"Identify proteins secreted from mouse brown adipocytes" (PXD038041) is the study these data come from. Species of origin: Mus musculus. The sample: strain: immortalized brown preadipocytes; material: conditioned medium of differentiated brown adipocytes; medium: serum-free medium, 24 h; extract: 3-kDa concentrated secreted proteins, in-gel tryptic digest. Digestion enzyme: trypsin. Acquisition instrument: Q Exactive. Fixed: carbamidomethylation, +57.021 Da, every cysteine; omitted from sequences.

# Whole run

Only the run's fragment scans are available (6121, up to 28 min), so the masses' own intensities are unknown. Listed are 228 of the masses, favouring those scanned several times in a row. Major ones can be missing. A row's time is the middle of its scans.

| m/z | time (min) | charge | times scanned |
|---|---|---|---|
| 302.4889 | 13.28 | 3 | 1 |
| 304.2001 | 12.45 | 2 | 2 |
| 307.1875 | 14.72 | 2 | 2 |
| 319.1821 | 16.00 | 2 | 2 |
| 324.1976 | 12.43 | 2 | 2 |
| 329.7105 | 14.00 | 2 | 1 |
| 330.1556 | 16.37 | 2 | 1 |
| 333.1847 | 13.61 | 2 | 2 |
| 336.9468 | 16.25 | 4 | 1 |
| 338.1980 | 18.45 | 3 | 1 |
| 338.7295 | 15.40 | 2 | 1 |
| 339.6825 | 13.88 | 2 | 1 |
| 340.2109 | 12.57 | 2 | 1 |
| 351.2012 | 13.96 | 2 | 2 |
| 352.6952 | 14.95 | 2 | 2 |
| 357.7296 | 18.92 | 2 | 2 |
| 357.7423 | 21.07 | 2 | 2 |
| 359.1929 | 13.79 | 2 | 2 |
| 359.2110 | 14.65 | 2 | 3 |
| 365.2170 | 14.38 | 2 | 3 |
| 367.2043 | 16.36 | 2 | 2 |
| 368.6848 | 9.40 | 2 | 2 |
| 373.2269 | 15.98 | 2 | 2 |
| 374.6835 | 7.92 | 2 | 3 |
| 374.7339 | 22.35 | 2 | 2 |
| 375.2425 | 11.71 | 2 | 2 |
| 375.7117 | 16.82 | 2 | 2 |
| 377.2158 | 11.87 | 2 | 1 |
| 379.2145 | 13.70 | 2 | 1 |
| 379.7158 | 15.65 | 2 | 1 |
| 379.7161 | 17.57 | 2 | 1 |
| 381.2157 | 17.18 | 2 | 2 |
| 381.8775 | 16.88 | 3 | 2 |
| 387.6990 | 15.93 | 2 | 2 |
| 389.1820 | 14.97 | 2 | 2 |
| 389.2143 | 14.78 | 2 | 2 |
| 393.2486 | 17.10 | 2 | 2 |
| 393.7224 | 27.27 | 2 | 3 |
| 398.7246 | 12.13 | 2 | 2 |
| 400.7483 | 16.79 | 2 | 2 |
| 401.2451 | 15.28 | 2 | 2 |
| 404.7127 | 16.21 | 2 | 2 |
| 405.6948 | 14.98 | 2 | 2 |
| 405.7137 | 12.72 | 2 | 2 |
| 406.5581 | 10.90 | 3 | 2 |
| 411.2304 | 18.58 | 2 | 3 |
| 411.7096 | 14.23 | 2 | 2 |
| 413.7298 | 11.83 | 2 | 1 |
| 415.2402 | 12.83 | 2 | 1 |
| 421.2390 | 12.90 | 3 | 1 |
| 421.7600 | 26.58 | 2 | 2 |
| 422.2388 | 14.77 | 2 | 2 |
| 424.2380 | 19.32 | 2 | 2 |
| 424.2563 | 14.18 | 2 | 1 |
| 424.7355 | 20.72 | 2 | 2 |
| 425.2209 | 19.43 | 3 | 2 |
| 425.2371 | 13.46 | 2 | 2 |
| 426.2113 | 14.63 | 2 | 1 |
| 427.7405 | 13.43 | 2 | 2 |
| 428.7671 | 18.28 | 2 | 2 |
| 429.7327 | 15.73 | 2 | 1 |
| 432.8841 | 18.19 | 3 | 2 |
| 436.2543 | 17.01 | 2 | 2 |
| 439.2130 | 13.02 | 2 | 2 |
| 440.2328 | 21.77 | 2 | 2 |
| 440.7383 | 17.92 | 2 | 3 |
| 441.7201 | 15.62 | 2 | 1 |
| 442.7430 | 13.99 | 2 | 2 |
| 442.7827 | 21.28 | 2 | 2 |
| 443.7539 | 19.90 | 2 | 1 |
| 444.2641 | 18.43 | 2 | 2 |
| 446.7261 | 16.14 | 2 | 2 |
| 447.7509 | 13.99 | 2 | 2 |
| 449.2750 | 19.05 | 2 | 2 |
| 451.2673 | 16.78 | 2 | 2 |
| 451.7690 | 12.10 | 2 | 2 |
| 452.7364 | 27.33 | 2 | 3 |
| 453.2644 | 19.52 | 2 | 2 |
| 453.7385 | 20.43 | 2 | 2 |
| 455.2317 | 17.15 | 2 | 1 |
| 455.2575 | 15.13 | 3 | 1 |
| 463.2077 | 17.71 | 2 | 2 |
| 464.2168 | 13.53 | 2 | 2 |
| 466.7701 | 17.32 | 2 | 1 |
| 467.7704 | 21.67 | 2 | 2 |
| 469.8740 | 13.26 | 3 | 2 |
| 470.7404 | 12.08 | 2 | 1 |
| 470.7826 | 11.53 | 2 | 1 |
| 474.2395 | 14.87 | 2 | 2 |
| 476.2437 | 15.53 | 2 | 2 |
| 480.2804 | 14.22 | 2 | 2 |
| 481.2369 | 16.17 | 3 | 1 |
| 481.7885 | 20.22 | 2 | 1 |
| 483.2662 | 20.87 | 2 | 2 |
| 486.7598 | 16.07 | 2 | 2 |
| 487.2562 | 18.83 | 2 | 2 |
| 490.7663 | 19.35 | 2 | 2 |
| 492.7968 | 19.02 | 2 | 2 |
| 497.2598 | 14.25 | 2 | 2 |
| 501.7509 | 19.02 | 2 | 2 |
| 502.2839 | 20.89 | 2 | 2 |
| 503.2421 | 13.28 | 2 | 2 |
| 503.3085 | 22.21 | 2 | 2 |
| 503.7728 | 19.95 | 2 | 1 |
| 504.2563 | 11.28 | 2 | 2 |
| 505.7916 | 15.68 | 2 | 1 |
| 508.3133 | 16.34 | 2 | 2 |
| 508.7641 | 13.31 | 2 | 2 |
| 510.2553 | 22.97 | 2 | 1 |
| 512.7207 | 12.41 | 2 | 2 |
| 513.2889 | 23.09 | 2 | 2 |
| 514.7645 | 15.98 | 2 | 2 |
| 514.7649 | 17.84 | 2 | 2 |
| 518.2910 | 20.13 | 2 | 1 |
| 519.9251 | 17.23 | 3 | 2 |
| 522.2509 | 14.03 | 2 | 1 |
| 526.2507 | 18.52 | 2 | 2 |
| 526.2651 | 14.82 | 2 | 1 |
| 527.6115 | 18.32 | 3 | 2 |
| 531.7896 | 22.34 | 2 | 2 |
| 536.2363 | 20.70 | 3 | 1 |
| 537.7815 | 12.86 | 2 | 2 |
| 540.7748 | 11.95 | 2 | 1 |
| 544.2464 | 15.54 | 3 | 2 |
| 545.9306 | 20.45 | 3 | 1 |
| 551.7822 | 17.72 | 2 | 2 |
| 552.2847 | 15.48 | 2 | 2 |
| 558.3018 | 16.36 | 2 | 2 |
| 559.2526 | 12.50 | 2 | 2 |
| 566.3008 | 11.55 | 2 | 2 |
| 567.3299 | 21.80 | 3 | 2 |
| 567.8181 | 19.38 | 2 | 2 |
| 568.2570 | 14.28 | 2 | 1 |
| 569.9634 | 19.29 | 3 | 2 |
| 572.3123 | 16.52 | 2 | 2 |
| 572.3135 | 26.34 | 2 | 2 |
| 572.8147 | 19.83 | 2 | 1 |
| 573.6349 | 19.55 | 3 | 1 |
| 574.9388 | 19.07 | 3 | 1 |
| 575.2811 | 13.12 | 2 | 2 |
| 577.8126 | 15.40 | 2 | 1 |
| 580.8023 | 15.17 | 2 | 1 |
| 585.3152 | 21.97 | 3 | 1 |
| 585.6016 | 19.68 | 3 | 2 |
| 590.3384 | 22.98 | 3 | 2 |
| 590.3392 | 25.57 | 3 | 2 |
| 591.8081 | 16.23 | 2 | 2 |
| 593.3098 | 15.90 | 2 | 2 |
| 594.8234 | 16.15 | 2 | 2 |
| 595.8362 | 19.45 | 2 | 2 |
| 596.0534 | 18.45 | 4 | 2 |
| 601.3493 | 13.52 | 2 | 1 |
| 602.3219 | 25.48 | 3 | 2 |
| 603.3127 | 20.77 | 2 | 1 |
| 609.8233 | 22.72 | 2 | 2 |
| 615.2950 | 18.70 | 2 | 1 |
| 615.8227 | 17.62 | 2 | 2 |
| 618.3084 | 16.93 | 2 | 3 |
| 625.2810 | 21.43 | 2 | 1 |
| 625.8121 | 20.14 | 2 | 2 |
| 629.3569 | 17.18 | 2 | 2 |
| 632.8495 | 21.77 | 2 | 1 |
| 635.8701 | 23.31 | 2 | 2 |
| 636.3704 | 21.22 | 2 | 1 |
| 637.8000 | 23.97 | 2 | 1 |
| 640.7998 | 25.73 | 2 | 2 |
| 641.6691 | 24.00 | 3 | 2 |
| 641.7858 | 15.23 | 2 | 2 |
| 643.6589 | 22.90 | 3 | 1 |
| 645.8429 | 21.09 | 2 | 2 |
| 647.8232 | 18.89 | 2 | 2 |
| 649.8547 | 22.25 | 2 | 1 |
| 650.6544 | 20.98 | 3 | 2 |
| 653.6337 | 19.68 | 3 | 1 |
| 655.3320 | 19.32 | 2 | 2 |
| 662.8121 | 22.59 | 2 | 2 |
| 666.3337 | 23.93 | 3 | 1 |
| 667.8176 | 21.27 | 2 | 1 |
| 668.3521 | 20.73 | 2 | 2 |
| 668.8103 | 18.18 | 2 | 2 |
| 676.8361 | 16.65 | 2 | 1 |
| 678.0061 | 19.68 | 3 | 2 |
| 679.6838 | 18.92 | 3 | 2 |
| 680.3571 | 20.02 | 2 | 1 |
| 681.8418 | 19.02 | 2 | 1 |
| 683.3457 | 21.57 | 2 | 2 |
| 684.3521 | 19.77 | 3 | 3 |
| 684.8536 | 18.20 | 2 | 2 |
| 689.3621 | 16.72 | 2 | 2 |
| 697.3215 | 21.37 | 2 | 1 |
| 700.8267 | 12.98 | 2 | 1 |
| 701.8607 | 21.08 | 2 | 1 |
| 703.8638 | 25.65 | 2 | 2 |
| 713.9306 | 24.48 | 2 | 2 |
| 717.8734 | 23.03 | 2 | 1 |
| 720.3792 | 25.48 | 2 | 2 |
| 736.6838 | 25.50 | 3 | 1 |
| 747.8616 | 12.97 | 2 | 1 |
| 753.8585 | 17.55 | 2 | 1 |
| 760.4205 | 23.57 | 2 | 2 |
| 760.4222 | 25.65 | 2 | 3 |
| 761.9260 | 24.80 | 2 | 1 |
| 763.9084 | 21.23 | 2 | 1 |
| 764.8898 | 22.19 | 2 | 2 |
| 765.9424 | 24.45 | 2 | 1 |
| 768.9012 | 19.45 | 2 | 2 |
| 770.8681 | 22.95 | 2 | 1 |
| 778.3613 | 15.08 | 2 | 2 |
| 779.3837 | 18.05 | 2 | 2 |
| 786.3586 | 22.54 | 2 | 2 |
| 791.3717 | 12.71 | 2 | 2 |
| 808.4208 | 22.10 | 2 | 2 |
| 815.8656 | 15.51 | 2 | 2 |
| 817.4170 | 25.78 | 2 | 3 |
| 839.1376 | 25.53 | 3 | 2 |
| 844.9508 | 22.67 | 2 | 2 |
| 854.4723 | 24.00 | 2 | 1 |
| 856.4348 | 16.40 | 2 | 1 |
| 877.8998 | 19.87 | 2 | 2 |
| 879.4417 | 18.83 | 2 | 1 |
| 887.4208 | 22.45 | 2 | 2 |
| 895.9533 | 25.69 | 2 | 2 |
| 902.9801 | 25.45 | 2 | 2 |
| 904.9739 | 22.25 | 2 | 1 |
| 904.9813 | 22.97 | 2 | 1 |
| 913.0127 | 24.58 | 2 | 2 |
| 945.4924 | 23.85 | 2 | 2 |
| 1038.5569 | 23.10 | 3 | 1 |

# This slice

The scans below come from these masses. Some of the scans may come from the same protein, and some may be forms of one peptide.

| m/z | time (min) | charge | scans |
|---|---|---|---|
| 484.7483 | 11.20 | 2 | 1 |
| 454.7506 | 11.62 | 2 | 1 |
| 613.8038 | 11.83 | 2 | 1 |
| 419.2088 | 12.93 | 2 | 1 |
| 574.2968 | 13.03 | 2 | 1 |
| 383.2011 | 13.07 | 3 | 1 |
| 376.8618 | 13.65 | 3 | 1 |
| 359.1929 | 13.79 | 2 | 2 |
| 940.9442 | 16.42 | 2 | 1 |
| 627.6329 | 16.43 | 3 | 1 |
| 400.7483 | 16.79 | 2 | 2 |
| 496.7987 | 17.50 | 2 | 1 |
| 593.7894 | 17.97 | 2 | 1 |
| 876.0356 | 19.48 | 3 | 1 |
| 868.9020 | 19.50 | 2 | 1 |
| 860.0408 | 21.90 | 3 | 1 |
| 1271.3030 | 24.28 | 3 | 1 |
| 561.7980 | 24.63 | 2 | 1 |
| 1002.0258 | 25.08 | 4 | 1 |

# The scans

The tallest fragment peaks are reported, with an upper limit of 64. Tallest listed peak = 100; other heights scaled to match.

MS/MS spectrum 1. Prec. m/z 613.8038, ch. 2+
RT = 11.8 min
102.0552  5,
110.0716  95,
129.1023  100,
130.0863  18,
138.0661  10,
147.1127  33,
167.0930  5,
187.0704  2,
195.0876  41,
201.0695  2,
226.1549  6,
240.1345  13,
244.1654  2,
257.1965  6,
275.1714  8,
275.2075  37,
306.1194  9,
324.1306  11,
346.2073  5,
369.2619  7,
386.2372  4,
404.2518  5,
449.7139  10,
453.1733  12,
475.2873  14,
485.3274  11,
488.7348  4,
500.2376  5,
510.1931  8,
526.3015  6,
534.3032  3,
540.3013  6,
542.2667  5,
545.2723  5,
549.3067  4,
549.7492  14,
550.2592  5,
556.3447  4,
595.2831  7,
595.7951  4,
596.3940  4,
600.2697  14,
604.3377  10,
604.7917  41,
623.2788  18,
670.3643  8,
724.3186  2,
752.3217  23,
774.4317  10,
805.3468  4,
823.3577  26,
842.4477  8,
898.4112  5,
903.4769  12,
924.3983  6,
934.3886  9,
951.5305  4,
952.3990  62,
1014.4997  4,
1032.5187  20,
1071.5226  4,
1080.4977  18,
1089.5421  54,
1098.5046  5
Rank 1: HGEEGIEAEKK, very high, 99%
Peak labels: 102.0552 is imm(E), 110.0716 is imm(H), 129.1023 is y1-H2O+, 130.0863 is y1-NH3+, 147.1127 is y1+, 167.0930 is a2+, 187.0704 is int GE, 195.0876 is b2+, 257.1965 is y2-H2O+, 275.2075 is y2+, 306.1194 is b3-H2O+, 324.1306 is b3+, 386.2372 is y3-H2O+, 404.2518 is y3+, 453.1733 is b4+, 475.2873 is y4+, 510.1931 is b5+, 545.2723 is y10++, 595.2831 is a6+, 623.2788 is b6+, 752.3217 is b7+, 774.4317 is y7+, 805.3468 is b8-H2O+, 823.3577 is b8+, 903.4769 is y8+, 934.3886 is b9-H2O+, 952.3990 is b9+, 1032.5187 is y9+, 1071.5226 is y10-H2O+, 1080.4977 is b10+, 1089.5421 is y10+
Further peaks fit a co-eluting peptide: RAQGEKPLAGAK, charge 2, m/z 613.35; its peaks: 275.1714 is y3+, 346.2073 is y4+, 542.2667 is b5+, 556.3447 is y6+, 670.3643 is b6+, 951.5305 is b9+

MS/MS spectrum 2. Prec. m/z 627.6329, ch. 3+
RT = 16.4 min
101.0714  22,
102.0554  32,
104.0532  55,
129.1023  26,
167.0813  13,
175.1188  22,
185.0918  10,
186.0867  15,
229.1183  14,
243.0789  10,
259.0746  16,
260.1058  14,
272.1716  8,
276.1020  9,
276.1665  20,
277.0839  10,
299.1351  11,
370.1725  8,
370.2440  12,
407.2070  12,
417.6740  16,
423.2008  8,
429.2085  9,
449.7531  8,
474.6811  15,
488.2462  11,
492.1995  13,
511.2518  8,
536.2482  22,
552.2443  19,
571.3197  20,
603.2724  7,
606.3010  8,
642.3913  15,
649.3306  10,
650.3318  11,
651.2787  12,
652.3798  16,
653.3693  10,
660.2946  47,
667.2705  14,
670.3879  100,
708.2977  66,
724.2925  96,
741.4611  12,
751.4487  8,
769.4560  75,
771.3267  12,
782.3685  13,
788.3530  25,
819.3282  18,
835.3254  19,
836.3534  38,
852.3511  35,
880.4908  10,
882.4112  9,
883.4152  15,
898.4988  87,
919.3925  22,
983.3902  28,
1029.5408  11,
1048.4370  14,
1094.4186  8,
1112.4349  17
Rank 1: KIQGGSVVEMQGDEM(ox)TR, high, 95%
Peak labels: 101.0714 is imm(Q), 102.0554 is imm(E), 104.0532 is imm(M), 175.1188 is y1+, 186.0867 is int QG, 229.1183 is int VE, 259.0746 is int EM(ox)-H2O, 260.1058 is int MQ, 276.1665 is y2+, 277.0839 is int EM(ox), 370.2440 is b3+, 417.6740 is y7-H2O++, 423.2008 is y3+, 449.7531 is b9++, 488.2462 is y4-CH4SO+, 492.1995 is y8++, 552.2443 is y4+, 571.3197 is b6+, 603.2724 is y5-CH4SO+, 606.3010 is precursor-CH4SO+++, 642.3913 is a7+, 652.3798 is b7-H2O+, 660.2946 is y6-CH4SO+, 667.2705 is y5+, 670.3879 is b7+, 724.2925 is y6+, 741.4611 is a8+, 751.4487 is b8-H2O+, 769.4560 is b8+, 788.3530 is y7-CH4SO+, 835.3254 is y7-NH3+, 852.3511 is y7+, 880.4908 is b9-H2O+, 898.4988 is b9+, 919.3925 is y8-CH4SO+, 983.3902 is y8+, 1029.5408 is b10+, 1048.4370 is y9-CH4SO+, 1094.4186 is y9-H2O+, 1112.4349 is y9+

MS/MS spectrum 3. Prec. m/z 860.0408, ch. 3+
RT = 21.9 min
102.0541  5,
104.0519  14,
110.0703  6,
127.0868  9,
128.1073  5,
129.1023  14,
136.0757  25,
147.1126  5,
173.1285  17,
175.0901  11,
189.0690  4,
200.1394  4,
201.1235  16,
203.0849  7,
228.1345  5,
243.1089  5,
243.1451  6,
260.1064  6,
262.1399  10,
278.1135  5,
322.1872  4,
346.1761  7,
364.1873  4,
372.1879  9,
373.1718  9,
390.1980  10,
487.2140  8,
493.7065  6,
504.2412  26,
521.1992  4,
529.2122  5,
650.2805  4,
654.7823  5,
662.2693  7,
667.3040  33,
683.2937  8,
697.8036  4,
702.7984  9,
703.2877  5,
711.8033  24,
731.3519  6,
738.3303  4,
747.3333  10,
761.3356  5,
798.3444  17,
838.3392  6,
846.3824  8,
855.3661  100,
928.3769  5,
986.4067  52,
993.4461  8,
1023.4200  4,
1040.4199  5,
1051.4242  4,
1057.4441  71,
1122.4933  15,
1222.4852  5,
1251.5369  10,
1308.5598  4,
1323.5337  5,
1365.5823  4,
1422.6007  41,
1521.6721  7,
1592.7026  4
Rank 1: VTYMVHDFEEGGGVAMGMYNQDK, very high, 99%
Peak labels: 102.0541 is imm(E), 104.0519 is imm(M), 110.0703 is imm(H), 129.1023 is y1-H2O+, 136.0757 is imm(Y), 147.1126 is y1+, 173.1285 is a2+, 175.0901 is int AM-CO, 189.0690 is int MG, 201.1235 is b2+, 203.0849 is int AM, 228.1345 is int GVA, 243.1089 is int NQ, 260.1064 is int AMG, 262.1399 is y2+, 278.1135 is int YN, 346.1761 is b3-H2O+, 364.1873 is b3+, 372.1879 is y3-H2O+, 373.1718 is y3-NH3+, 390.1980 is y3+, 487.2140 is y4-NH3+, 493.7065 is y8++, 504.2412 is y4+, 521.1992 is int YNQD, 650.2805 is y5-NH3+, 654.7823 is b11++, 667.3040 is y5+, 683.2937 is b12++, 702.7984 is b13-H2O++, 711.8033 is b13++, 731.3519 is b6+, 761.3356 is b14++, 798.3444 is y6+, 838.3392 is y7-NH3+, 846.3824 is b7+, 855.3661 is y7+, 986.4067 is y8+, 993.4461 is b8+, 1040.4199 is y9-NH3+, 1057.4441 is y9+, 1122.4933 is b9+, 1251.5369 is b10+, 1308.5598 is b11+, 1365.5823 is b12+, 1422.6007 is b13+, 1521.6721 is b14+, 1592.7026 is b15+

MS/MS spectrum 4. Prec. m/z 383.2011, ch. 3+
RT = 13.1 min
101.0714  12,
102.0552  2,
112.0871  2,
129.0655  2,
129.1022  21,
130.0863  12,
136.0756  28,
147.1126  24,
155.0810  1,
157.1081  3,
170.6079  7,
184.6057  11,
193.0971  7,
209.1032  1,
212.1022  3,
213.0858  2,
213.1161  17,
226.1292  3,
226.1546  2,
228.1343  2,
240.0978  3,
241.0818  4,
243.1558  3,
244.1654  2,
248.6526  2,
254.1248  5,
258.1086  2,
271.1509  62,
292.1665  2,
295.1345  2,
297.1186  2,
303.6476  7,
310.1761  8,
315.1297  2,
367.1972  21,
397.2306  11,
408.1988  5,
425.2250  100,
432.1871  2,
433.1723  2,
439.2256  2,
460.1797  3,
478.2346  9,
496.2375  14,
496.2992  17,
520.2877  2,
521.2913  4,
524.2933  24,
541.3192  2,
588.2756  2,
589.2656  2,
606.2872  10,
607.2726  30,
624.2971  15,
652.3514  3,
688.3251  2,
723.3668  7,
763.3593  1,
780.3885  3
Rank 1: RNPGVQEGYK, very high, 99%
Peak labels: 101.0714 is imm(Q), 102.0552 is imm(E), 112.0871 is imm(R-NH3), 129.1022 is y1-H2O+, 130.0863 is y1-NH3+, 136.0756 is imm(Y), 147.1126 is y1+, 155.0810 is int PG, 184.6057 is b3++, 212.1022 is int NP, 213.1161 is b4++, 228.1343 is int VQ, 240.0978 is int QE-H2O, 243.1558 is a2+, 254.1248 is b2-NH3+, 258.1086 is int QE, 271.1509 is b2+, 292.1665 is y2-H2O+, 297.1186 is int QEG-H2O, 303.6476 is y5-H2O++, 310.1761 is y2+, 315.1297 is int QEG, 367.1972 is y3+, 397.2306 is a4+, 408.1988 is b4-NH3+, 425.2250 is b4+, 439.2256 is y8++, 496.2375 is y4+, 496.2992 is a5+, 524.2933 is b5+, 606.2872 is y5-H2O+, 607.2726 is y5-NH3+, 624.2971 is y5+, 652.3514 is b6+, 723.3668 is y6+, 763.3593 is y7-NH3+, 780.3885 is y7+

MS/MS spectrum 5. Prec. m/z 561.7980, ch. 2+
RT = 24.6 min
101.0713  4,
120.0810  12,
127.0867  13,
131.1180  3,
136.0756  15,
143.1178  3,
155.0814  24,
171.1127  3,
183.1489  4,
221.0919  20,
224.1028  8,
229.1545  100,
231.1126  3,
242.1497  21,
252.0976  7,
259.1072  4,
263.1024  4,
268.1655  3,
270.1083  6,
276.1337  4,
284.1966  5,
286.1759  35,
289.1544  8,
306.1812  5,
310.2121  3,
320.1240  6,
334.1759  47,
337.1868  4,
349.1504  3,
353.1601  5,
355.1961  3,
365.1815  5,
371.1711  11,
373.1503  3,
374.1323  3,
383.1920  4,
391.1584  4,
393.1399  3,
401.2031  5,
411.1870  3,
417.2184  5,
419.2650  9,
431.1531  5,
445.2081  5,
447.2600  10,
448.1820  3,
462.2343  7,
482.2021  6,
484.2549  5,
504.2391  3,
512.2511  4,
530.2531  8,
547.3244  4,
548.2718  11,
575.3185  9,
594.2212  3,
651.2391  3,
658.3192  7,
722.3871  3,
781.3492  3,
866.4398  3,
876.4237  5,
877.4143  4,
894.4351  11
Rank 1: YGILQFDGPL, very high, 99%
Peak labels: 101.0713 is imm(Q), 120.0810 is imm(F), 127.0867 is int GP-CO, 136.0756 is imm(Y), 143.1178 is int GI-CO, 155.0814 is int GP, 171.1127 is int GI, 221.0919 is b2+, 229.1545 is y2+, 242.1497 is int LQ, 263.1024 is int FD, 268.1655 is y3-H2O+, 270.1083 is int DGP, 276.1337 is int QF, 284.1966 is int GIL, 286.1759 is y3+, 306.1812 is a3+, 320.1240 is int FDG, 334.1759 is b3+, 383.1920 is y4-H2O+, 391.1584 is int QFD, 401.2031 is y4+, 419.2650 is a4+, 447.2600 is b4+, 448.1820 is int QFDG, 547.3244 is a5+, 548.2718 is y5+, 575.3185 is b5+, 658.3192 is y6-H2O+, 722.3871 is b6+, 866.4398 is a8+, 876.4237 is b8-H2O+, 877.4143 is b8-NH3+, 894.4351 is b8+

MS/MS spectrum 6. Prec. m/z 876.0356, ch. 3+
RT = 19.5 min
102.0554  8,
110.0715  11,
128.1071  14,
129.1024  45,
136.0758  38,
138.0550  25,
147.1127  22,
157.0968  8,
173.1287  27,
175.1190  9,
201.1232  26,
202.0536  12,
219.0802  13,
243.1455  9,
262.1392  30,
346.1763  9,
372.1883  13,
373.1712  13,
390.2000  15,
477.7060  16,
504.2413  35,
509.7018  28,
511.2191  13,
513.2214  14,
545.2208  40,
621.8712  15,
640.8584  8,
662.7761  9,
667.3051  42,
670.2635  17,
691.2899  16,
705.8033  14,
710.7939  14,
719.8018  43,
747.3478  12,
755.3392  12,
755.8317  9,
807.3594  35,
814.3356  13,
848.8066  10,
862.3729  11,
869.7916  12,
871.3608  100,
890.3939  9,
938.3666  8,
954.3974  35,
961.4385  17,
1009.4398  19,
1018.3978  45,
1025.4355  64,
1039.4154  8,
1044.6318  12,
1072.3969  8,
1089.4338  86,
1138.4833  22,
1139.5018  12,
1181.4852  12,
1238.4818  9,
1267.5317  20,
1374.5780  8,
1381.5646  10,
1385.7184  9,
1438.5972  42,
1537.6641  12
Compared with scan 3, this peptide measures about 47.98 Da heavier. The peaks in common include scan 3's b2+, y1+, y2+, y3+, y4+ and y5+.
Rank 1: VTYM(ox)VHDFEEGGGVAM(diox)GMYNQDK, low, 60%; alternatively VTYM(ox)VHDFEEGGGVAMGM(diox)YNQDK, very low, 25%
Same sequence; the site is what is uncertain.
Peak labels for the leading candidate: 102.0554 is imm(E), 110.0715 is imm(H), 129.1024 is y1-H2O+, 136.0758 is imm(Y), 147.1127 is y1+, 157.0968 is int GV, 173.1287 is a2+, 201.1232 is b2+, 262.1392 is y2+, 346.1763 is b3-H2O+, 372.1883 is y3-H2O+, 373.1712 is y3-NH3+, 390.2000 is y3+, 504.2413 is y4+, 509.7018 is y8++, 511.2191 is b4+, 545.2208 is y9++, 662.7761 is b11++, 667.3051 is y5+, 691.2899 is b12++, 710.7939 is b13-H2O++, 719.8018 is b13++, 747.3478 is b6+, 862.3729 is b7+, 1009.4398 is b8+, 1018.3978 is y8+, 1072.3969 is y9-NH3+, 1089.4338 is y9+, 1138.4833 is b9+, 1267.5317 is b10+, 1381.5646 is b12+, 1438.5972 is b13+, 1537.6641 is b14+

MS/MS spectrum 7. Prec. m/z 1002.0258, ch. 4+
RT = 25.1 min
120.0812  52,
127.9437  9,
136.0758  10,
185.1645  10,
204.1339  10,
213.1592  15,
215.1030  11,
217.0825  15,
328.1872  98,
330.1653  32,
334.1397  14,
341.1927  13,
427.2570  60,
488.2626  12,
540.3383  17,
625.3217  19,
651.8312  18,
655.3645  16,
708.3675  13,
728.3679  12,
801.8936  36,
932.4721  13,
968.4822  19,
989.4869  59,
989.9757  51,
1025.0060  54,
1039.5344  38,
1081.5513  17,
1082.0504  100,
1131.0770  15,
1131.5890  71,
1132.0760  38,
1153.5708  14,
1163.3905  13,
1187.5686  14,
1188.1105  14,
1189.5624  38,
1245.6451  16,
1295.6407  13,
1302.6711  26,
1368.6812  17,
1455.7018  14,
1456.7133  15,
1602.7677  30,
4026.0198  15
Rank 1: VDIVLDNSGFELITDLVLADFLFSSELATEIHFHGK, high, 90%
Peak labels: 120.0812 is imm(F), 185.1645 is int IV-CO, 204.1339 is y2+, 213.1592 is int IV, 215.1030 is b2+, 217.0825 is int TD, 328.1872 is b3+, 330.1653 is int ITD, 334.1397 is int GFE, 341.1927 is y3+, 427.2570 is b4+, 488.2626 is y4+, 540.3383 is b5+, 625.3217 is y5+, 655.3645 is b6+, 728.3679 is y13++, 801.8936 is y14++, 968.4822 is y8+, 989.4869 is y17++, 1025.0060 is y18++, 1039.5344 is y9+, 1081.5513 is y19++, 1131.0770 is y20++, 1189.5624 is b11+, 1295.6407 is y23++, 1302.6711 is b12+, 1368.6812 is y12+, 1455.7018 is y13+, 1456.7133 is y13+ isotope, 1602.7677 is y14+

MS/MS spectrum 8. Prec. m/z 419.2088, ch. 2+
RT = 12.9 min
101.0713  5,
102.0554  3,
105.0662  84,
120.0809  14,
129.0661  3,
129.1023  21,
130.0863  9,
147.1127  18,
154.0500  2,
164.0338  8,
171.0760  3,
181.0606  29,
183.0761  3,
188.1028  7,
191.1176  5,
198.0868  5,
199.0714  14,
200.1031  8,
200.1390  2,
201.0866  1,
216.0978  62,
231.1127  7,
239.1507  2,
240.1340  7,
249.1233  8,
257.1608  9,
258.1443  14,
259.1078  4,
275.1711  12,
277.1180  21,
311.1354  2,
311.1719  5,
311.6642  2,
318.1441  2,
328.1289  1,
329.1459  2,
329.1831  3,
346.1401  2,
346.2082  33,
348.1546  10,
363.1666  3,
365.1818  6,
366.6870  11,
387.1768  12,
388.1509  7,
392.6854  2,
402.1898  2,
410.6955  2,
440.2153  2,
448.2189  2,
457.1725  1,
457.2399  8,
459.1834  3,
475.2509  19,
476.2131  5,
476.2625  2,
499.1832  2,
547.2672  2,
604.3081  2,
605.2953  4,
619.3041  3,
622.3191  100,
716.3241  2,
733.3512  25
Rank 1: SQFEAQK, very high, 99%
Peak labels: 101.0713 is imm(Q), 102.0554 is imm(E), 120.0809 is imm(F), 129.1023 is y1-H2O+, 130.0863 is y1-NH3+, 147.1127 is y1+, 183.0761 is int EA-H2O, 188.1028 is a2+, 198.0868 is b2-H2O+, 199.0714 is b2-NH3+, 200.1031 is int AQ, 201.0866 is int EA, 216.0978 is b2+, 249.1233 is int FE-CO, 257.1608 is y2-H2O+, 258.1443 is y2-NH3+, 259.1078 is int FE-H2O, 275.1711 is y2+, 277.1180 is int FE, 311.1354 is int EAQ-H2O, 311.6642 is y5++, 329.1459 is int EAQ, 329.1831 is y3-NH3+, 346.1401 is b3-NH3+, 346.2082 is y3+, 348.1546 is int FEA, 363.1666 is b3+, 366.6870 is y6-H2O++, 410.6955 is precursor-NH3++, 457.2399 is y4-H2O+, 475.2509 is y4+, 476.2131 is int QFEA, 604.3081 is y5-H2O+, 605.2953 is y5-NH3+, 622.3191 is y5+, 733.3512 is y6-NH3+

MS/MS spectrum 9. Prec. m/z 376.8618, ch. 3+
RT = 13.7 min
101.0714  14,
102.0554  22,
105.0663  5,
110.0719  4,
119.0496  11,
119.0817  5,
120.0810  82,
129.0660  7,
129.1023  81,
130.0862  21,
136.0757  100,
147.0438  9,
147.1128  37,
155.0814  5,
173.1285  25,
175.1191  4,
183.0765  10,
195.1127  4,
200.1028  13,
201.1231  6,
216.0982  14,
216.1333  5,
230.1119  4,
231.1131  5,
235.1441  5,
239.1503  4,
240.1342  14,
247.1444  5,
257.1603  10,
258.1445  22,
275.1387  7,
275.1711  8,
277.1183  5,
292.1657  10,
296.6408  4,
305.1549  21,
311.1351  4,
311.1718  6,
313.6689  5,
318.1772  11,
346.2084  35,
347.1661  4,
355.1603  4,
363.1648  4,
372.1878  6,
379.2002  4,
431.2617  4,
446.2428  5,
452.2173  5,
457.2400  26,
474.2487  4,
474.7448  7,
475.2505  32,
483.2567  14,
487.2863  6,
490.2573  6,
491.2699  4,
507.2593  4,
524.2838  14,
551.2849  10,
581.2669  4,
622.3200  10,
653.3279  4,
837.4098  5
Compared with scan 8, the neutral mass is about 291.16 Da heavier. Shared peaks include that scan's y1+, y2+, y3+, y4+ and y5+. Moved by the same mass: scan 8's b2+ to 507.2593 (b4+ here).
Rank 1: YKSQFEAQK, very high, 99%
Peak labels: 101.0714 is imm(Q), 102.0554 is imm(E), 120.0810 is imm(F), 129.1023 is y1-H2O+, 130.0862 is y1-NH3+, 136.0757 is imm(Y), 147.1128 is y1+, 200.1028 is int AQ, 216.0982 is int SQ, 216.1333 is int KS, 257.1603 is y2-H2O+, 258.1445 is y2-NH3+, 275.1387 is b2-NH3+, 275.1711 is y2+, 277.1183 is int FE, 292.1657 is b2+, 346.2084 is y3+, 363.1648 is int SQF, 379.2002 is b3+, 457.2400 is y4-H2O+, 474.2487 is y8-H2O++, 474.7448 is y8-NH3++, 475.2505 is y4+, 483.2567 is y8++, 507.2593 is b4+, 622.3200 is y5+, 837.4098 is y7+

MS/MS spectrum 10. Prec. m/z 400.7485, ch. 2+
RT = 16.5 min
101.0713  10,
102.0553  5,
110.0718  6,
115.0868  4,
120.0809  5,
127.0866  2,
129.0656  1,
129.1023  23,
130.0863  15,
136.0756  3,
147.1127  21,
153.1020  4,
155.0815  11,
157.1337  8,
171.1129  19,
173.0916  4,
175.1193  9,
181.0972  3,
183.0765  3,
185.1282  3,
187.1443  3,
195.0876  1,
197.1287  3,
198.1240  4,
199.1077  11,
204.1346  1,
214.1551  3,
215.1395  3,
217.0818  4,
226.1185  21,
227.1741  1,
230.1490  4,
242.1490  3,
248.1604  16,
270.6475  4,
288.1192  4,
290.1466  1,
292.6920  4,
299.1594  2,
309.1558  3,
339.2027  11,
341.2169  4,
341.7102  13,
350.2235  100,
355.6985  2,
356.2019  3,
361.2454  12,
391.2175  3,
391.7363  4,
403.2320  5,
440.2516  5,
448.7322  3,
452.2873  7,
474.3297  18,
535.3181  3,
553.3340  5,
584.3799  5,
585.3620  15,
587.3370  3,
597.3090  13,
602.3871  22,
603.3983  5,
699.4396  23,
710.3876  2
Rank 1: TPQILTK, very high, 99%
Peak labels: 101.0713 is imm(Q), 129.1023 is y1-H2O+, 130.0863 is y1-NH3+, 147.1127 is y1+, 171.1129 is a2+, 181.0972 is b2-H2O+, 187.1443 is int LT-CO, 197.1287 is int LT-H2O, 198.1240 is int PQ-CO, 199.1077 is b2+, 214.1551 is int QI-CO, 215.1395 is int LT, 226.1185 is int PQ, 227.1741 is int IL, 230.1490 is y2-H2O+, 242.1490 is int QI, 248.1604 is y2+, 292.6920 is y5-H2O++, 309.1558 is b3-H2O+, 339.2027 is int PQI, 341.2169 is y6-H2O++, 341.7102 is y6-NH3++, 350.2235 is y6++, 361.2454 is y3+, 440.2516 is b4+, 452.2873 is int PQIL, 474.3297 is y4+, 535.3181 is b5-H2O+, 553.3340 is b5+, 584.3799 is y5-H2O+, 585.3620 is y5-NH3+, 602.3871 is y5+, 699.4396 is y6+

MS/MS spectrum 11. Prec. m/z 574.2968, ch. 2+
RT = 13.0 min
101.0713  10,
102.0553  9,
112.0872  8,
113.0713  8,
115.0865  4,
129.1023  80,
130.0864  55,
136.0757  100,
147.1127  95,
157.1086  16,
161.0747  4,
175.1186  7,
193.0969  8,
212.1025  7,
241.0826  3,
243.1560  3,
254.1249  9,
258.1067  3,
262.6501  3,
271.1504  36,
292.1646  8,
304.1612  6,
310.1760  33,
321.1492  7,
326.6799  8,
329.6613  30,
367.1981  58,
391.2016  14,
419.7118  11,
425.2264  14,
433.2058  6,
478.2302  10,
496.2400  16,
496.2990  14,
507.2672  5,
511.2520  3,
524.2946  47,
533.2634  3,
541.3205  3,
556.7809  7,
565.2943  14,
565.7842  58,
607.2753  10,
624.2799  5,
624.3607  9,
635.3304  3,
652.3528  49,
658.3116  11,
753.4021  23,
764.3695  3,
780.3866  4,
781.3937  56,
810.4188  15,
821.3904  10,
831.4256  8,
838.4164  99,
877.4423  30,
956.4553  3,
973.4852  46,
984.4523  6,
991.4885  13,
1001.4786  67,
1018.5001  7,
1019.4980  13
The same neutral mass as scan 4, in a different charge state and at about the same time. The peaks in common include that scan's b4+, b5+, b6+, y1+, y2+, y3+, y4+ and y7+.
Rank 1: RNPGVQEGYK, very high, 99%
Peak labels: 101.0713 is imm(Q), 102.0553 is imm(E), 112.0872 is imm(R-NH3), 129.1023 is y1-H2O+, 130.0864 is y1-NH3+, 136.0757 is imm(Y), 147.1127 is y1+, 212.1025 is int NP, 243.1560 is a2+, 254.1249 is b2-NH3+, 258.1067 is int QE, 262.6501 is b5++, 271.1504 is b2+, 292.1646 is y2-H2O+, 310.1760 is y2+, 326.6799 is b6++, 367.1981 is y3+, 391.2016 is b7++, 419.7118 is b8++, 425.2264 is b4+, 478.2302 is y4-H2O+, 496.2400 is y4+, 496.2990 is a5+, 507.2672 is b5-NH3+, 511.2520 is int PGVQE, 524.2946 is b5+, 565.2943 is precursor-H2O++, 565.7842 is precursor-NH3++, 607.2753 is y5-NH3+, 624.3607 is a6+, 635.3304 is b6-NH3+, 652.3528 is b6+, 753.4021 is a7+, 764.3695 is b7-NH3+, 780.3866 is y7+, 781.3937 is b7+, 810.4188 is a8+, 821.3904 is b8-NH3+, 838.4164 is b8+, 877.4423 is y8+, 973.4852 is a9+, 984.4523 is b9-NH3+, 991.4885 is y9+, 1001.4786 is b9+

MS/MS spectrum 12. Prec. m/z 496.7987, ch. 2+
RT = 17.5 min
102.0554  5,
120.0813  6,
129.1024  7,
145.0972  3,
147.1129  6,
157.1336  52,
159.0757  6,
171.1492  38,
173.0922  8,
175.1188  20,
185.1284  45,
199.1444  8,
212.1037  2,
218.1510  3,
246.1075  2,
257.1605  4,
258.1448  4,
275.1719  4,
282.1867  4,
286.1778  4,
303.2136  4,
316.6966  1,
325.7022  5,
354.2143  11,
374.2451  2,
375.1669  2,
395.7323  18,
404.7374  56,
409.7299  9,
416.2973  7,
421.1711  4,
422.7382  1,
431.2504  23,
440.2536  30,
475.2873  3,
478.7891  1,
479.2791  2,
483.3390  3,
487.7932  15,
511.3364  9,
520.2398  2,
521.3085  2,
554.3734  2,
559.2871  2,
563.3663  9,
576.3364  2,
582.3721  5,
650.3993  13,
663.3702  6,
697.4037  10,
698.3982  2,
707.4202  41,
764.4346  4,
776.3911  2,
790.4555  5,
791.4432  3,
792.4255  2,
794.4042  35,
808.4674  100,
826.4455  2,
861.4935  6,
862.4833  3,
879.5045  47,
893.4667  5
Rank 1: IATGSFLKR, very high, 99%
Peak labels: 120.0813 is imm(F), 145.0972 is int AT-CO, 157.1336 is a2+, 159.0757 is int TG, 173.0922 is int AT, 175.1188 is y1+, 185.1284 is b2+, 246.1075 is int TGS, 282.1867 is y4++, 286.1778 is b3+, 303.2136 is y2+, 316.6966 is y5-H2O++, 325.7022 is y5++, 354.2143 is y6++, 395.7323 is y7-H2O++, 404.7374 is y7++, 416.2973 is y3+, 431.2504 is y8-H2O++, 440.2536 is y8++, 487.7932 is precursor-H2O++, 559.2871 is b6-H2O+, 563.3663 is y4+, 650.3993 is y5+, 707.4202 is y6+, 790.4555 is y7-H2O+, 791.4432 is y7-NH3+, 808.4674 is y7+, 861.4935 is y8-H2O+, 862.4833 is y8-NH3+, 879.5045 is y8+

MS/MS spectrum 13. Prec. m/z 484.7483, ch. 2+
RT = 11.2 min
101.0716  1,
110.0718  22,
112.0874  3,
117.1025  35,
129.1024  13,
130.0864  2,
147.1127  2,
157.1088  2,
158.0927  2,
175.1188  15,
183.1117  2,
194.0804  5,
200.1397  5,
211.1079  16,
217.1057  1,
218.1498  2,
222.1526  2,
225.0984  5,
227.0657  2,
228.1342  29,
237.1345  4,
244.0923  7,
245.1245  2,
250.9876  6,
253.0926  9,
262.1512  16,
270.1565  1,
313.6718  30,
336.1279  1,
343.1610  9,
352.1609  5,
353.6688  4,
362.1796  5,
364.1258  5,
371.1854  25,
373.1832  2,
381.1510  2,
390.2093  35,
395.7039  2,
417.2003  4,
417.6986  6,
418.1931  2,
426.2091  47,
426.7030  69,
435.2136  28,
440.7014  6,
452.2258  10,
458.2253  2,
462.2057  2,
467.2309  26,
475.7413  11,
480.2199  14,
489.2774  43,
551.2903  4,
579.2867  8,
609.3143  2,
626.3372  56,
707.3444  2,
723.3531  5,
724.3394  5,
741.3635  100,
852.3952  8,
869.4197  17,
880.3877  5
Rank 1: VQDHVQSR, very high, 99%
Peak labels: 101.0716 is imm(Q), 110.0718 is imm(H), 112.0874 is imm(R-NH3), 157.1088 is y1-H2O+, 158.0927 is y1-NH3+, 175.1188 is y1+, 200.1397 is a2+, 211.1079 is b2-NH3+, 225.0984 is int DH-CO, 228.1342 is b2+, 237.1345 is int HV, 244.0923 is int QD, 245.1245 is y2-NH3+, 253.0926 is int DH, 262.1512 is y2+, 313.6718 is y5++, 343.1610 is b3+, 352.1609 is int DHV, 362.1796 is y6-H2O++, 371.1854 is y6++, 373.1832 is y3-NH3+, 381.1510 is int QDH, 390.2093 is y3+, 426.2091 is y7-H2O++, 426.7030 is y7-NH3++, 435.2136 is y7++, 452.2258 is a4+, 462.2057 is b4-H2O+, 475.7413 is precursor-H2O++, 480.2199 is b4+, 489.2774 is y4+, 551.2903 is a5+, 579.2867 is b5+, 609.3143 is y5-NH3+, 626.3372 is y5+, 707.3444 is b6+, 723.3531 is y6-H2O+, 724.3394 is y6-NH3+, 741.3635 is y6+, 852.3952 is y7-NH3+, 869.4197 is y7+

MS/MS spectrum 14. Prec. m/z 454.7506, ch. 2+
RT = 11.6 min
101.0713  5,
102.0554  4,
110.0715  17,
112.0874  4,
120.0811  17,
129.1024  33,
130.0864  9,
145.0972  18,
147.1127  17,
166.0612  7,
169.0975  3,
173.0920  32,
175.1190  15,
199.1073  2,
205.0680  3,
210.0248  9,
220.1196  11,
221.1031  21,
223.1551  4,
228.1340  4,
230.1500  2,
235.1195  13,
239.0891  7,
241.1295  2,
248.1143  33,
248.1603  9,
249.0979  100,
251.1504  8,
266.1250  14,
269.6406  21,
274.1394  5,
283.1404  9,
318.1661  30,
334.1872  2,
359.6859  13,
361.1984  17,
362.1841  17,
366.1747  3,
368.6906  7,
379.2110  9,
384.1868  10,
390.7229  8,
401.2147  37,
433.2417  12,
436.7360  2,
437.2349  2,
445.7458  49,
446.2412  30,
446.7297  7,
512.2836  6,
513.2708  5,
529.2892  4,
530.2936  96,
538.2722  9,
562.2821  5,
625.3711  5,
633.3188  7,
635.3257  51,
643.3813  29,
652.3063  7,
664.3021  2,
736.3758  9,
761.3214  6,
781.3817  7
Rank 1: QHIPANTK, very high, 99%
Peak labels: 101.0713 is a1+, 110.0715 is imm(H), 129.1024 is y1-H2O+, 130.0864 is y1-NH3+, 147.1127 is y1+, 169.0975 is int PA, 223.1551 is int HI-CO, 230.1500 is y2-H2O+, 248.1143 is b2-H2O+, 248.1603 is y2+, 249.0979 is b2-NH3+, 251.1504 is int HI, 266.1250 is b2+, 283.1404 is int PAN, 361.1984 is b3-H2O+, 362.1841 is b3-NH3+, 379.2110 is b3+, 384.1868 is int PANT, 390.7229 is y7++, 433.2417 is y4+, 445.7458 is precursor-H2O++, 446.2412 is precursor-NH3++, 512.2836 is y5-H2O+, 513.2708 is y5-NH3+, 529.2892 is b5-H2O+, 530.2936 is y5+, 625.3711 is y6-H2O+, 643.3813 is y6+

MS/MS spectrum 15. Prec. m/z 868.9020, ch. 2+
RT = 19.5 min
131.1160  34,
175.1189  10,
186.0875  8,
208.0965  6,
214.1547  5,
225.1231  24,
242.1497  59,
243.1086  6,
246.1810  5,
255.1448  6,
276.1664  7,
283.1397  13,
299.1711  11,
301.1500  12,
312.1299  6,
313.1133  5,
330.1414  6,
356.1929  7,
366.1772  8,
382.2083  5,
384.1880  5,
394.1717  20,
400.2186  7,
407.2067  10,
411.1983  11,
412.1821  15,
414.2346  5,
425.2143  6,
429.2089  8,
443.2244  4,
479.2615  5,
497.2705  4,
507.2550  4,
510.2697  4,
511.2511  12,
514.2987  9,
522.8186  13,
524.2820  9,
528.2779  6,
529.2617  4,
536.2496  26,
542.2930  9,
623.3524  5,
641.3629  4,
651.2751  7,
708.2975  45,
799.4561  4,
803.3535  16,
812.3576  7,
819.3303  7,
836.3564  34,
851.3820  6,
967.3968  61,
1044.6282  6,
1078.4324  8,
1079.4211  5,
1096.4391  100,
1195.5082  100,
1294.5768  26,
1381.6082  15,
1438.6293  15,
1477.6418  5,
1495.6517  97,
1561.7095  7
Rank 1: IQGGSVVEMQGDEMTR, very high, 99%
Peak labels: 175.1189 is y1+, 186.0875 is int QG, 214.1547 is a2+, 225.1231 is b2-NH3+, 242.1497 is b2+, 243.1086 is int QGG, 276.1664 is y2+, 299.1711 is b3+, 301.1500 is int GGSV, 330.1414 is int QGGS, 356.1929 is b4+, 407.2067 is y3+, 425.2143 is b5-H2O+, 443.2244 is b5+, 514.2987 is a6+, 524.2820 is b6-H2O+, 536.2496 is y4+, 542.2930 is b6+, 623.3524 is b7-H2O+, 641.3629 is b7+, 651.2751 is y5+, 708.2975 is y6+, 803.3535 is y15-H2O++, 812.3576 is y15++, 819.3303 is y7-NH3+, 836.3564 is y7+, 967.3968 is y8+, 1078.4324 is y9-H2O+, 1079.4211 is y9-NH3+, 1096.4391 is y9+, 1195.5082 is y10+, 1294.5768 is y11+, 1381.6082 is y12+, 1438.6293 is y13+, 1477.6418 is y14-H2O+, 1495.6517 is y14+

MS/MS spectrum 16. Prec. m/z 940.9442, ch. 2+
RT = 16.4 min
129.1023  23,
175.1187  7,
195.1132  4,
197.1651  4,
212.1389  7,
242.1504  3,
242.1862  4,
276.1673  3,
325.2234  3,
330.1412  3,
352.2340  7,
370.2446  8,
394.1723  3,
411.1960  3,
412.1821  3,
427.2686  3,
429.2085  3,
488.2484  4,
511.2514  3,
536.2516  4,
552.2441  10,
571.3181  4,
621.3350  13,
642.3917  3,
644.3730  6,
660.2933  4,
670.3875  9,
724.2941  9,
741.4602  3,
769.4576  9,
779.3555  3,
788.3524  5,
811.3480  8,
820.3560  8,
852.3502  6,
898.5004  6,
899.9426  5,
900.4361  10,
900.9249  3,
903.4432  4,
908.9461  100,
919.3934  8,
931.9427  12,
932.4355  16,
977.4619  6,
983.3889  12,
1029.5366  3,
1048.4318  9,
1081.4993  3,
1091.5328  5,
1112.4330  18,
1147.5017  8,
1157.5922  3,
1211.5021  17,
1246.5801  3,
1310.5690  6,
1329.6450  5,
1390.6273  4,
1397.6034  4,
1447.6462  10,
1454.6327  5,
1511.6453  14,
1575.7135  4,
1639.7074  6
Same neutral mass as scan 2, at another charge and at about the same time. The peaks in common include scan 2's b10+, y1+, y2+, y4+, y6+, y7+, y8+ and y9+.
Rank 1: KIQGGSVVEMQGDEM(ox)TR, very high, 99%
Peak labels: 175.1187 is y1+, 242.1504 is int IQ, 242.1862 is b2+, 276.1673 is y2+, 330.1412 is int QGGS, 352.2340 is b3-H2O+, 370.2446 is b3+, 427.2686 is b4+, 488.2484 is y4-CH4SO+, 552.2441 is y4+, 571.3181 is b6+, 642.3917 is a7+, 660.2933 is y6-CH4SO+, 670.3875 is b7+, 724.2941 is y6+, 741.4602 is a8+, 769.4576 is b8+, 788.3524 is y7-CH4SO+, 811.3480 is y15-H2O++, 820.3560 is y15++, 852.3502 is y7+, 898.5004 is b9+, 908.9461 is precursor-CH4SO++, 919.3934 is y8-CH4SO+, 931.9427 is precursor-H2O++, 932.4355 is precursor-NH3++, 983.3889 is y8+, 1029.5366 is b10+, 1048.4318 is y9-CH4SO+, 1112.4330 is y9+, 1147.5017 is y10-CH4SO+, 1157.5922 is b11+, 1211.5021 is y10+, 1246.5801 is y11-CH4SO+, 1310.5690 is y11+, 1329.6450 is b13+, 1390.6273 is y13-CH4SO+, 1397.6034 is y12+, 1447.6462 is y14-CH4SO+, 1454.6327 is y13+, 1511.6453 is y14+, 1575.7135 is y15-CH4SO+, 1639.7074 is y15+

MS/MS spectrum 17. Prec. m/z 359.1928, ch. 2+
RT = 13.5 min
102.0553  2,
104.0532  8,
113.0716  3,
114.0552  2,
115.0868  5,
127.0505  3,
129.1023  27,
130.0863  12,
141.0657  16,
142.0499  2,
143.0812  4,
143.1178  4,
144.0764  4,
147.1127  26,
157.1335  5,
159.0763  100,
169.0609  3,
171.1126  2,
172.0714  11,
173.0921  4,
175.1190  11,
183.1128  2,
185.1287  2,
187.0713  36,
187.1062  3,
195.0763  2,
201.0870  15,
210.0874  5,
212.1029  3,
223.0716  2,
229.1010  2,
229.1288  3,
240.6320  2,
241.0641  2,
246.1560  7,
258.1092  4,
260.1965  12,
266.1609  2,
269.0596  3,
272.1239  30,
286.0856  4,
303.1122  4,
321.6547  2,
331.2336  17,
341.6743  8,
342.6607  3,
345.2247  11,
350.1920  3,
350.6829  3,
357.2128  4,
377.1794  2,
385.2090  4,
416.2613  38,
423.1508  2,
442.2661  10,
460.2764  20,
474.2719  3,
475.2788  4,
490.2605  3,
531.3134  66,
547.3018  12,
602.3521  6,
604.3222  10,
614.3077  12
Rank 1: DAAEAIK, very high, 99%
Peak labels: 102.0553 is imm(E), 115.0868 is int AA-CO, 129.1023 is y1-H2O+, 130.0863 is y1-NH3+, 143.0812 is int AA, 147.1127 is y1+, 157.1335 is int AI-CO, 159.0763 is a2+, 169.0609 is b2-H2O+, 173.0921 is int AE-CO, 185.1287 is int AI, 187.0713 is b2+, 201.0870 is int AE, 258.1092 is b3+, 260.1965 is y2+, 266.1609 is y5++, 272.1239 is int AAE, 331.2336 is y3+, 350.6829 is precursor-NH3++, 385.2090 is int AEAI, 442.2661 is y4-H2O+, 460.2764 is y4+, 531.3134 is y5+, 602.3521 is y6+

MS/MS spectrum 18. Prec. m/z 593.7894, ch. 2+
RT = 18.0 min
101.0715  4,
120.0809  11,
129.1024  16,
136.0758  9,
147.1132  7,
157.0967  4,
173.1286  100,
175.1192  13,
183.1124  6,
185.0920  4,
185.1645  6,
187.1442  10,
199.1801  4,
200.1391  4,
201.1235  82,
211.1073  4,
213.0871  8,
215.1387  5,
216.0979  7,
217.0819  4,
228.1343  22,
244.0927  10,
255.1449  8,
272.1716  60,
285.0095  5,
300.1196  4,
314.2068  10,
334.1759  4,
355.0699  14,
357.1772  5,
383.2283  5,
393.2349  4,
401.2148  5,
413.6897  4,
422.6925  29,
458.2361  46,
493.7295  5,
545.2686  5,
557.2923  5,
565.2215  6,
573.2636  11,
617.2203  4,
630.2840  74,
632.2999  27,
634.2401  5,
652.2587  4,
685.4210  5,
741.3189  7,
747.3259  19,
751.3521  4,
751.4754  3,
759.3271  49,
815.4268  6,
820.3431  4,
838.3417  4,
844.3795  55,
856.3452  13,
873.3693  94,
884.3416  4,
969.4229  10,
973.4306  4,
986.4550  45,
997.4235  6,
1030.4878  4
Rank 1: SLLNEGDGEPR, very high, 99%
Peak labels: 173.1286 is a2+, 175.1192 is y1+, 183.1124 is b2-H2O+, 200.1391 is int LN-CO, 201.1235 is b2+, 216.0979 is int NE-CO, 228.1343 is int LN, 244.0927 is int NE, 255.1449 is y2-NH3+, 272.1716 is y2+, 314.2068 is b3+, 357.1772 is int LNE, 401.2148 is y3+, 458.2361 is y4+, 493.7295 is y9++, 557.2923 is b5+, 573.2636 is y5+, 630.2840 is y6+, 741.3189 is y7-H2O+, 759.3271 is y7+, 856.3452 is y8-NH3+, 873.3693 is y8+, 969.4229 is y9-NH3+, 986.4550 is y9+

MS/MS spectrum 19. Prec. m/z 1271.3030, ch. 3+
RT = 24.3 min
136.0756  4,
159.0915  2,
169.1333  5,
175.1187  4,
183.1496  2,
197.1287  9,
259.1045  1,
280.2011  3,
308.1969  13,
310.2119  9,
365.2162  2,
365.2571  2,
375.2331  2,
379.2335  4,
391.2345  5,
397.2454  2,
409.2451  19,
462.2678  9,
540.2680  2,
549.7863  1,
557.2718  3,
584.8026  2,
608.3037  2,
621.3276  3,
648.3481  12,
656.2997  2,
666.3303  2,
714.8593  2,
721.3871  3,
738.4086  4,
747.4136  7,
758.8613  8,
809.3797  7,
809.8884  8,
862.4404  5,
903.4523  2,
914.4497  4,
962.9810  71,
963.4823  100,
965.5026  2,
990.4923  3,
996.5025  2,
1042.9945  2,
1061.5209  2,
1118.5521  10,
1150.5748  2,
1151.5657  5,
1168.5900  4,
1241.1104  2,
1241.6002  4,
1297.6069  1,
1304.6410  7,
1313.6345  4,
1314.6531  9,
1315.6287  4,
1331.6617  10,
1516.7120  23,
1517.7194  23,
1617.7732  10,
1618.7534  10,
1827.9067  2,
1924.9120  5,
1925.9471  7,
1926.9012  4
Rank 1: SNGLGPVLSGNTAYPVISCPPITPDWGAQDVWSSLR, very high, 99%
Peak labels: 136.0756 is imm(Y), 159.0915 is imm(W), 169.1333 is int PV-CO, 175.1187 is y1+, 197.1287 is int PV, 259.1045 is b3+, 308.1969 is int PPI, 310.2119 is int PVL, 375.2331 is y3+, 397.2454 is int PVLS, 409.2451 is int PPIT, 462.2678 is y4+, 557.2718 is int PVISC, 608.3037 is b7-NH3+, 621.3276 is int PPITPD, 648.3481 is y5+, 721.3871 is b8-NH3+, 738.4086 is b8+, 747.4136 is y6+, 758.8613 is y13++, 809.3797 is y14++, 809.8884 is y14++ isotope, 862.4404 is y7+, 914.4497 is y16++, 962.9810 is y17++, 963.4823 is y17++ isotope, 990.4923 is y8+, 996.5025 is b11+, 1042.9945 is y18++, 1061.5209 is y9+, 1118.5521 is y10+, 1150.5748 is b13-H2O+, 1151.5657 is b13-NH3+, 1168.5900 is b13+, 1241.1104 is y22++, 1304.6410 is y11+, 1313.6345 is b14-H2O+, 1314.6531 is b14-NH3+, 1331.6617 is b14+, 1516.7120 is y13+, 1517.7194 is y13+ isotope, 1617.7732 is y14+, 1827.9067 is y16+

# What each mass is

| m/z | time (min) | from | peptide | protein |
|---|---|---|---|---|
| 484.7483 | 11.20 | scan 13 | VQDHVQSR | Pfkfb1 |
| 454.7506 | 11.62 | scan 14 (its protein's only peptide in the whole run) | QHIPANTK | Itfg2 (rests on one peptide) |
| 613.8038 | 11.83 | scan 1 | HGEEGIEAEKK | Armt1 |
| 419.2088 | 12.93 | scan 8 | SQFEAQK | Idh1 |
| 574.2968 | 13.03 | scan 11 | RNPGVQEGYK | Paics |
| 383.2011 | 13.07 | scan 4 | RNPGVQEGYK | Paics |
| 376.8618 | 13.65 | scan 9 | YKSQFEAQK | Idh1 |
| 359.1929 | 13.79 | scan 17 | DAAEAIK | Idh1 |
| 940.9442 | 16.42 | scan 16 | KIQGGSVVEMQGDEM(ox)TR | Idh1 |
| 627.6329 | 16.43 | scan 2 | KIQGGSVVEMQGDEM(ox)TR | Idh1 |
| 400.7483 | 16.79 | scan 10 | TPQILTK | Armt1 |
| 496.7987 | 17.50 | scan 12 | IATGSFLKR | Paics |
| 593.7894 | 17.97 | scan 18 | SLLNEGDGEPR | Armt1 |
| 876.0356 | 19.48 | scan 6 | VTYM(ox)VHDFEEGGGVAM(diox)GMYNQDK (site uncertain) | Idh1 |
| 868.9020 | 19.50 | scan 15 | IQGGSVVEMQGDEMTR | Idh1 |
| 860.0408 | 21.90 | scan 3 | VTYMVHDFEEGGGVAMGMYNQDK | Idh1 |
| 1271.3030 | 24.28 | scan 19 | SNGLGPVLSGNTAYPVISCPPITPDWGAQDVWSSLR | Paics |
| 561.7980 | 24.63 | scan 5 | YGILQFDGPL | Armt1 |
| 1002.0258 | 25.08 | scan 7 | VDIVLDNSGFELITDLVLADFLFSSELATEIHFHGK | Armt1 |

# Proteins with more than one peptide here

- Scans 1, 5, 7, 10 and 18: 5 peptides of Damage-control phosphatase ARMT1 (Armt1, A6H630). These scans cover residues 25-31, 47-57, 97-107, 246-281 and 430-439 of its 439 residues.
- Scans 2, 3, 6, 8, 9, 15, 16 and 17: 6 peptides of Isocitrate dehydrogenase [NADP] cytoplasmic (Idh1, O88844). These scans cover residues 4-20, 59-65, 165-187 and 235-243 of its 414 residues.
- Scans 4, 11, 12 and 19: 3 peptides of Bifunctional phosphoribosylaminoimidazole carboxylase/phosphoribosylaminoimidazole succinocarboxamide synthetase (Paics, Q9DCL9). These scans cover residues 103-120 and 332-367 of its 425 residues.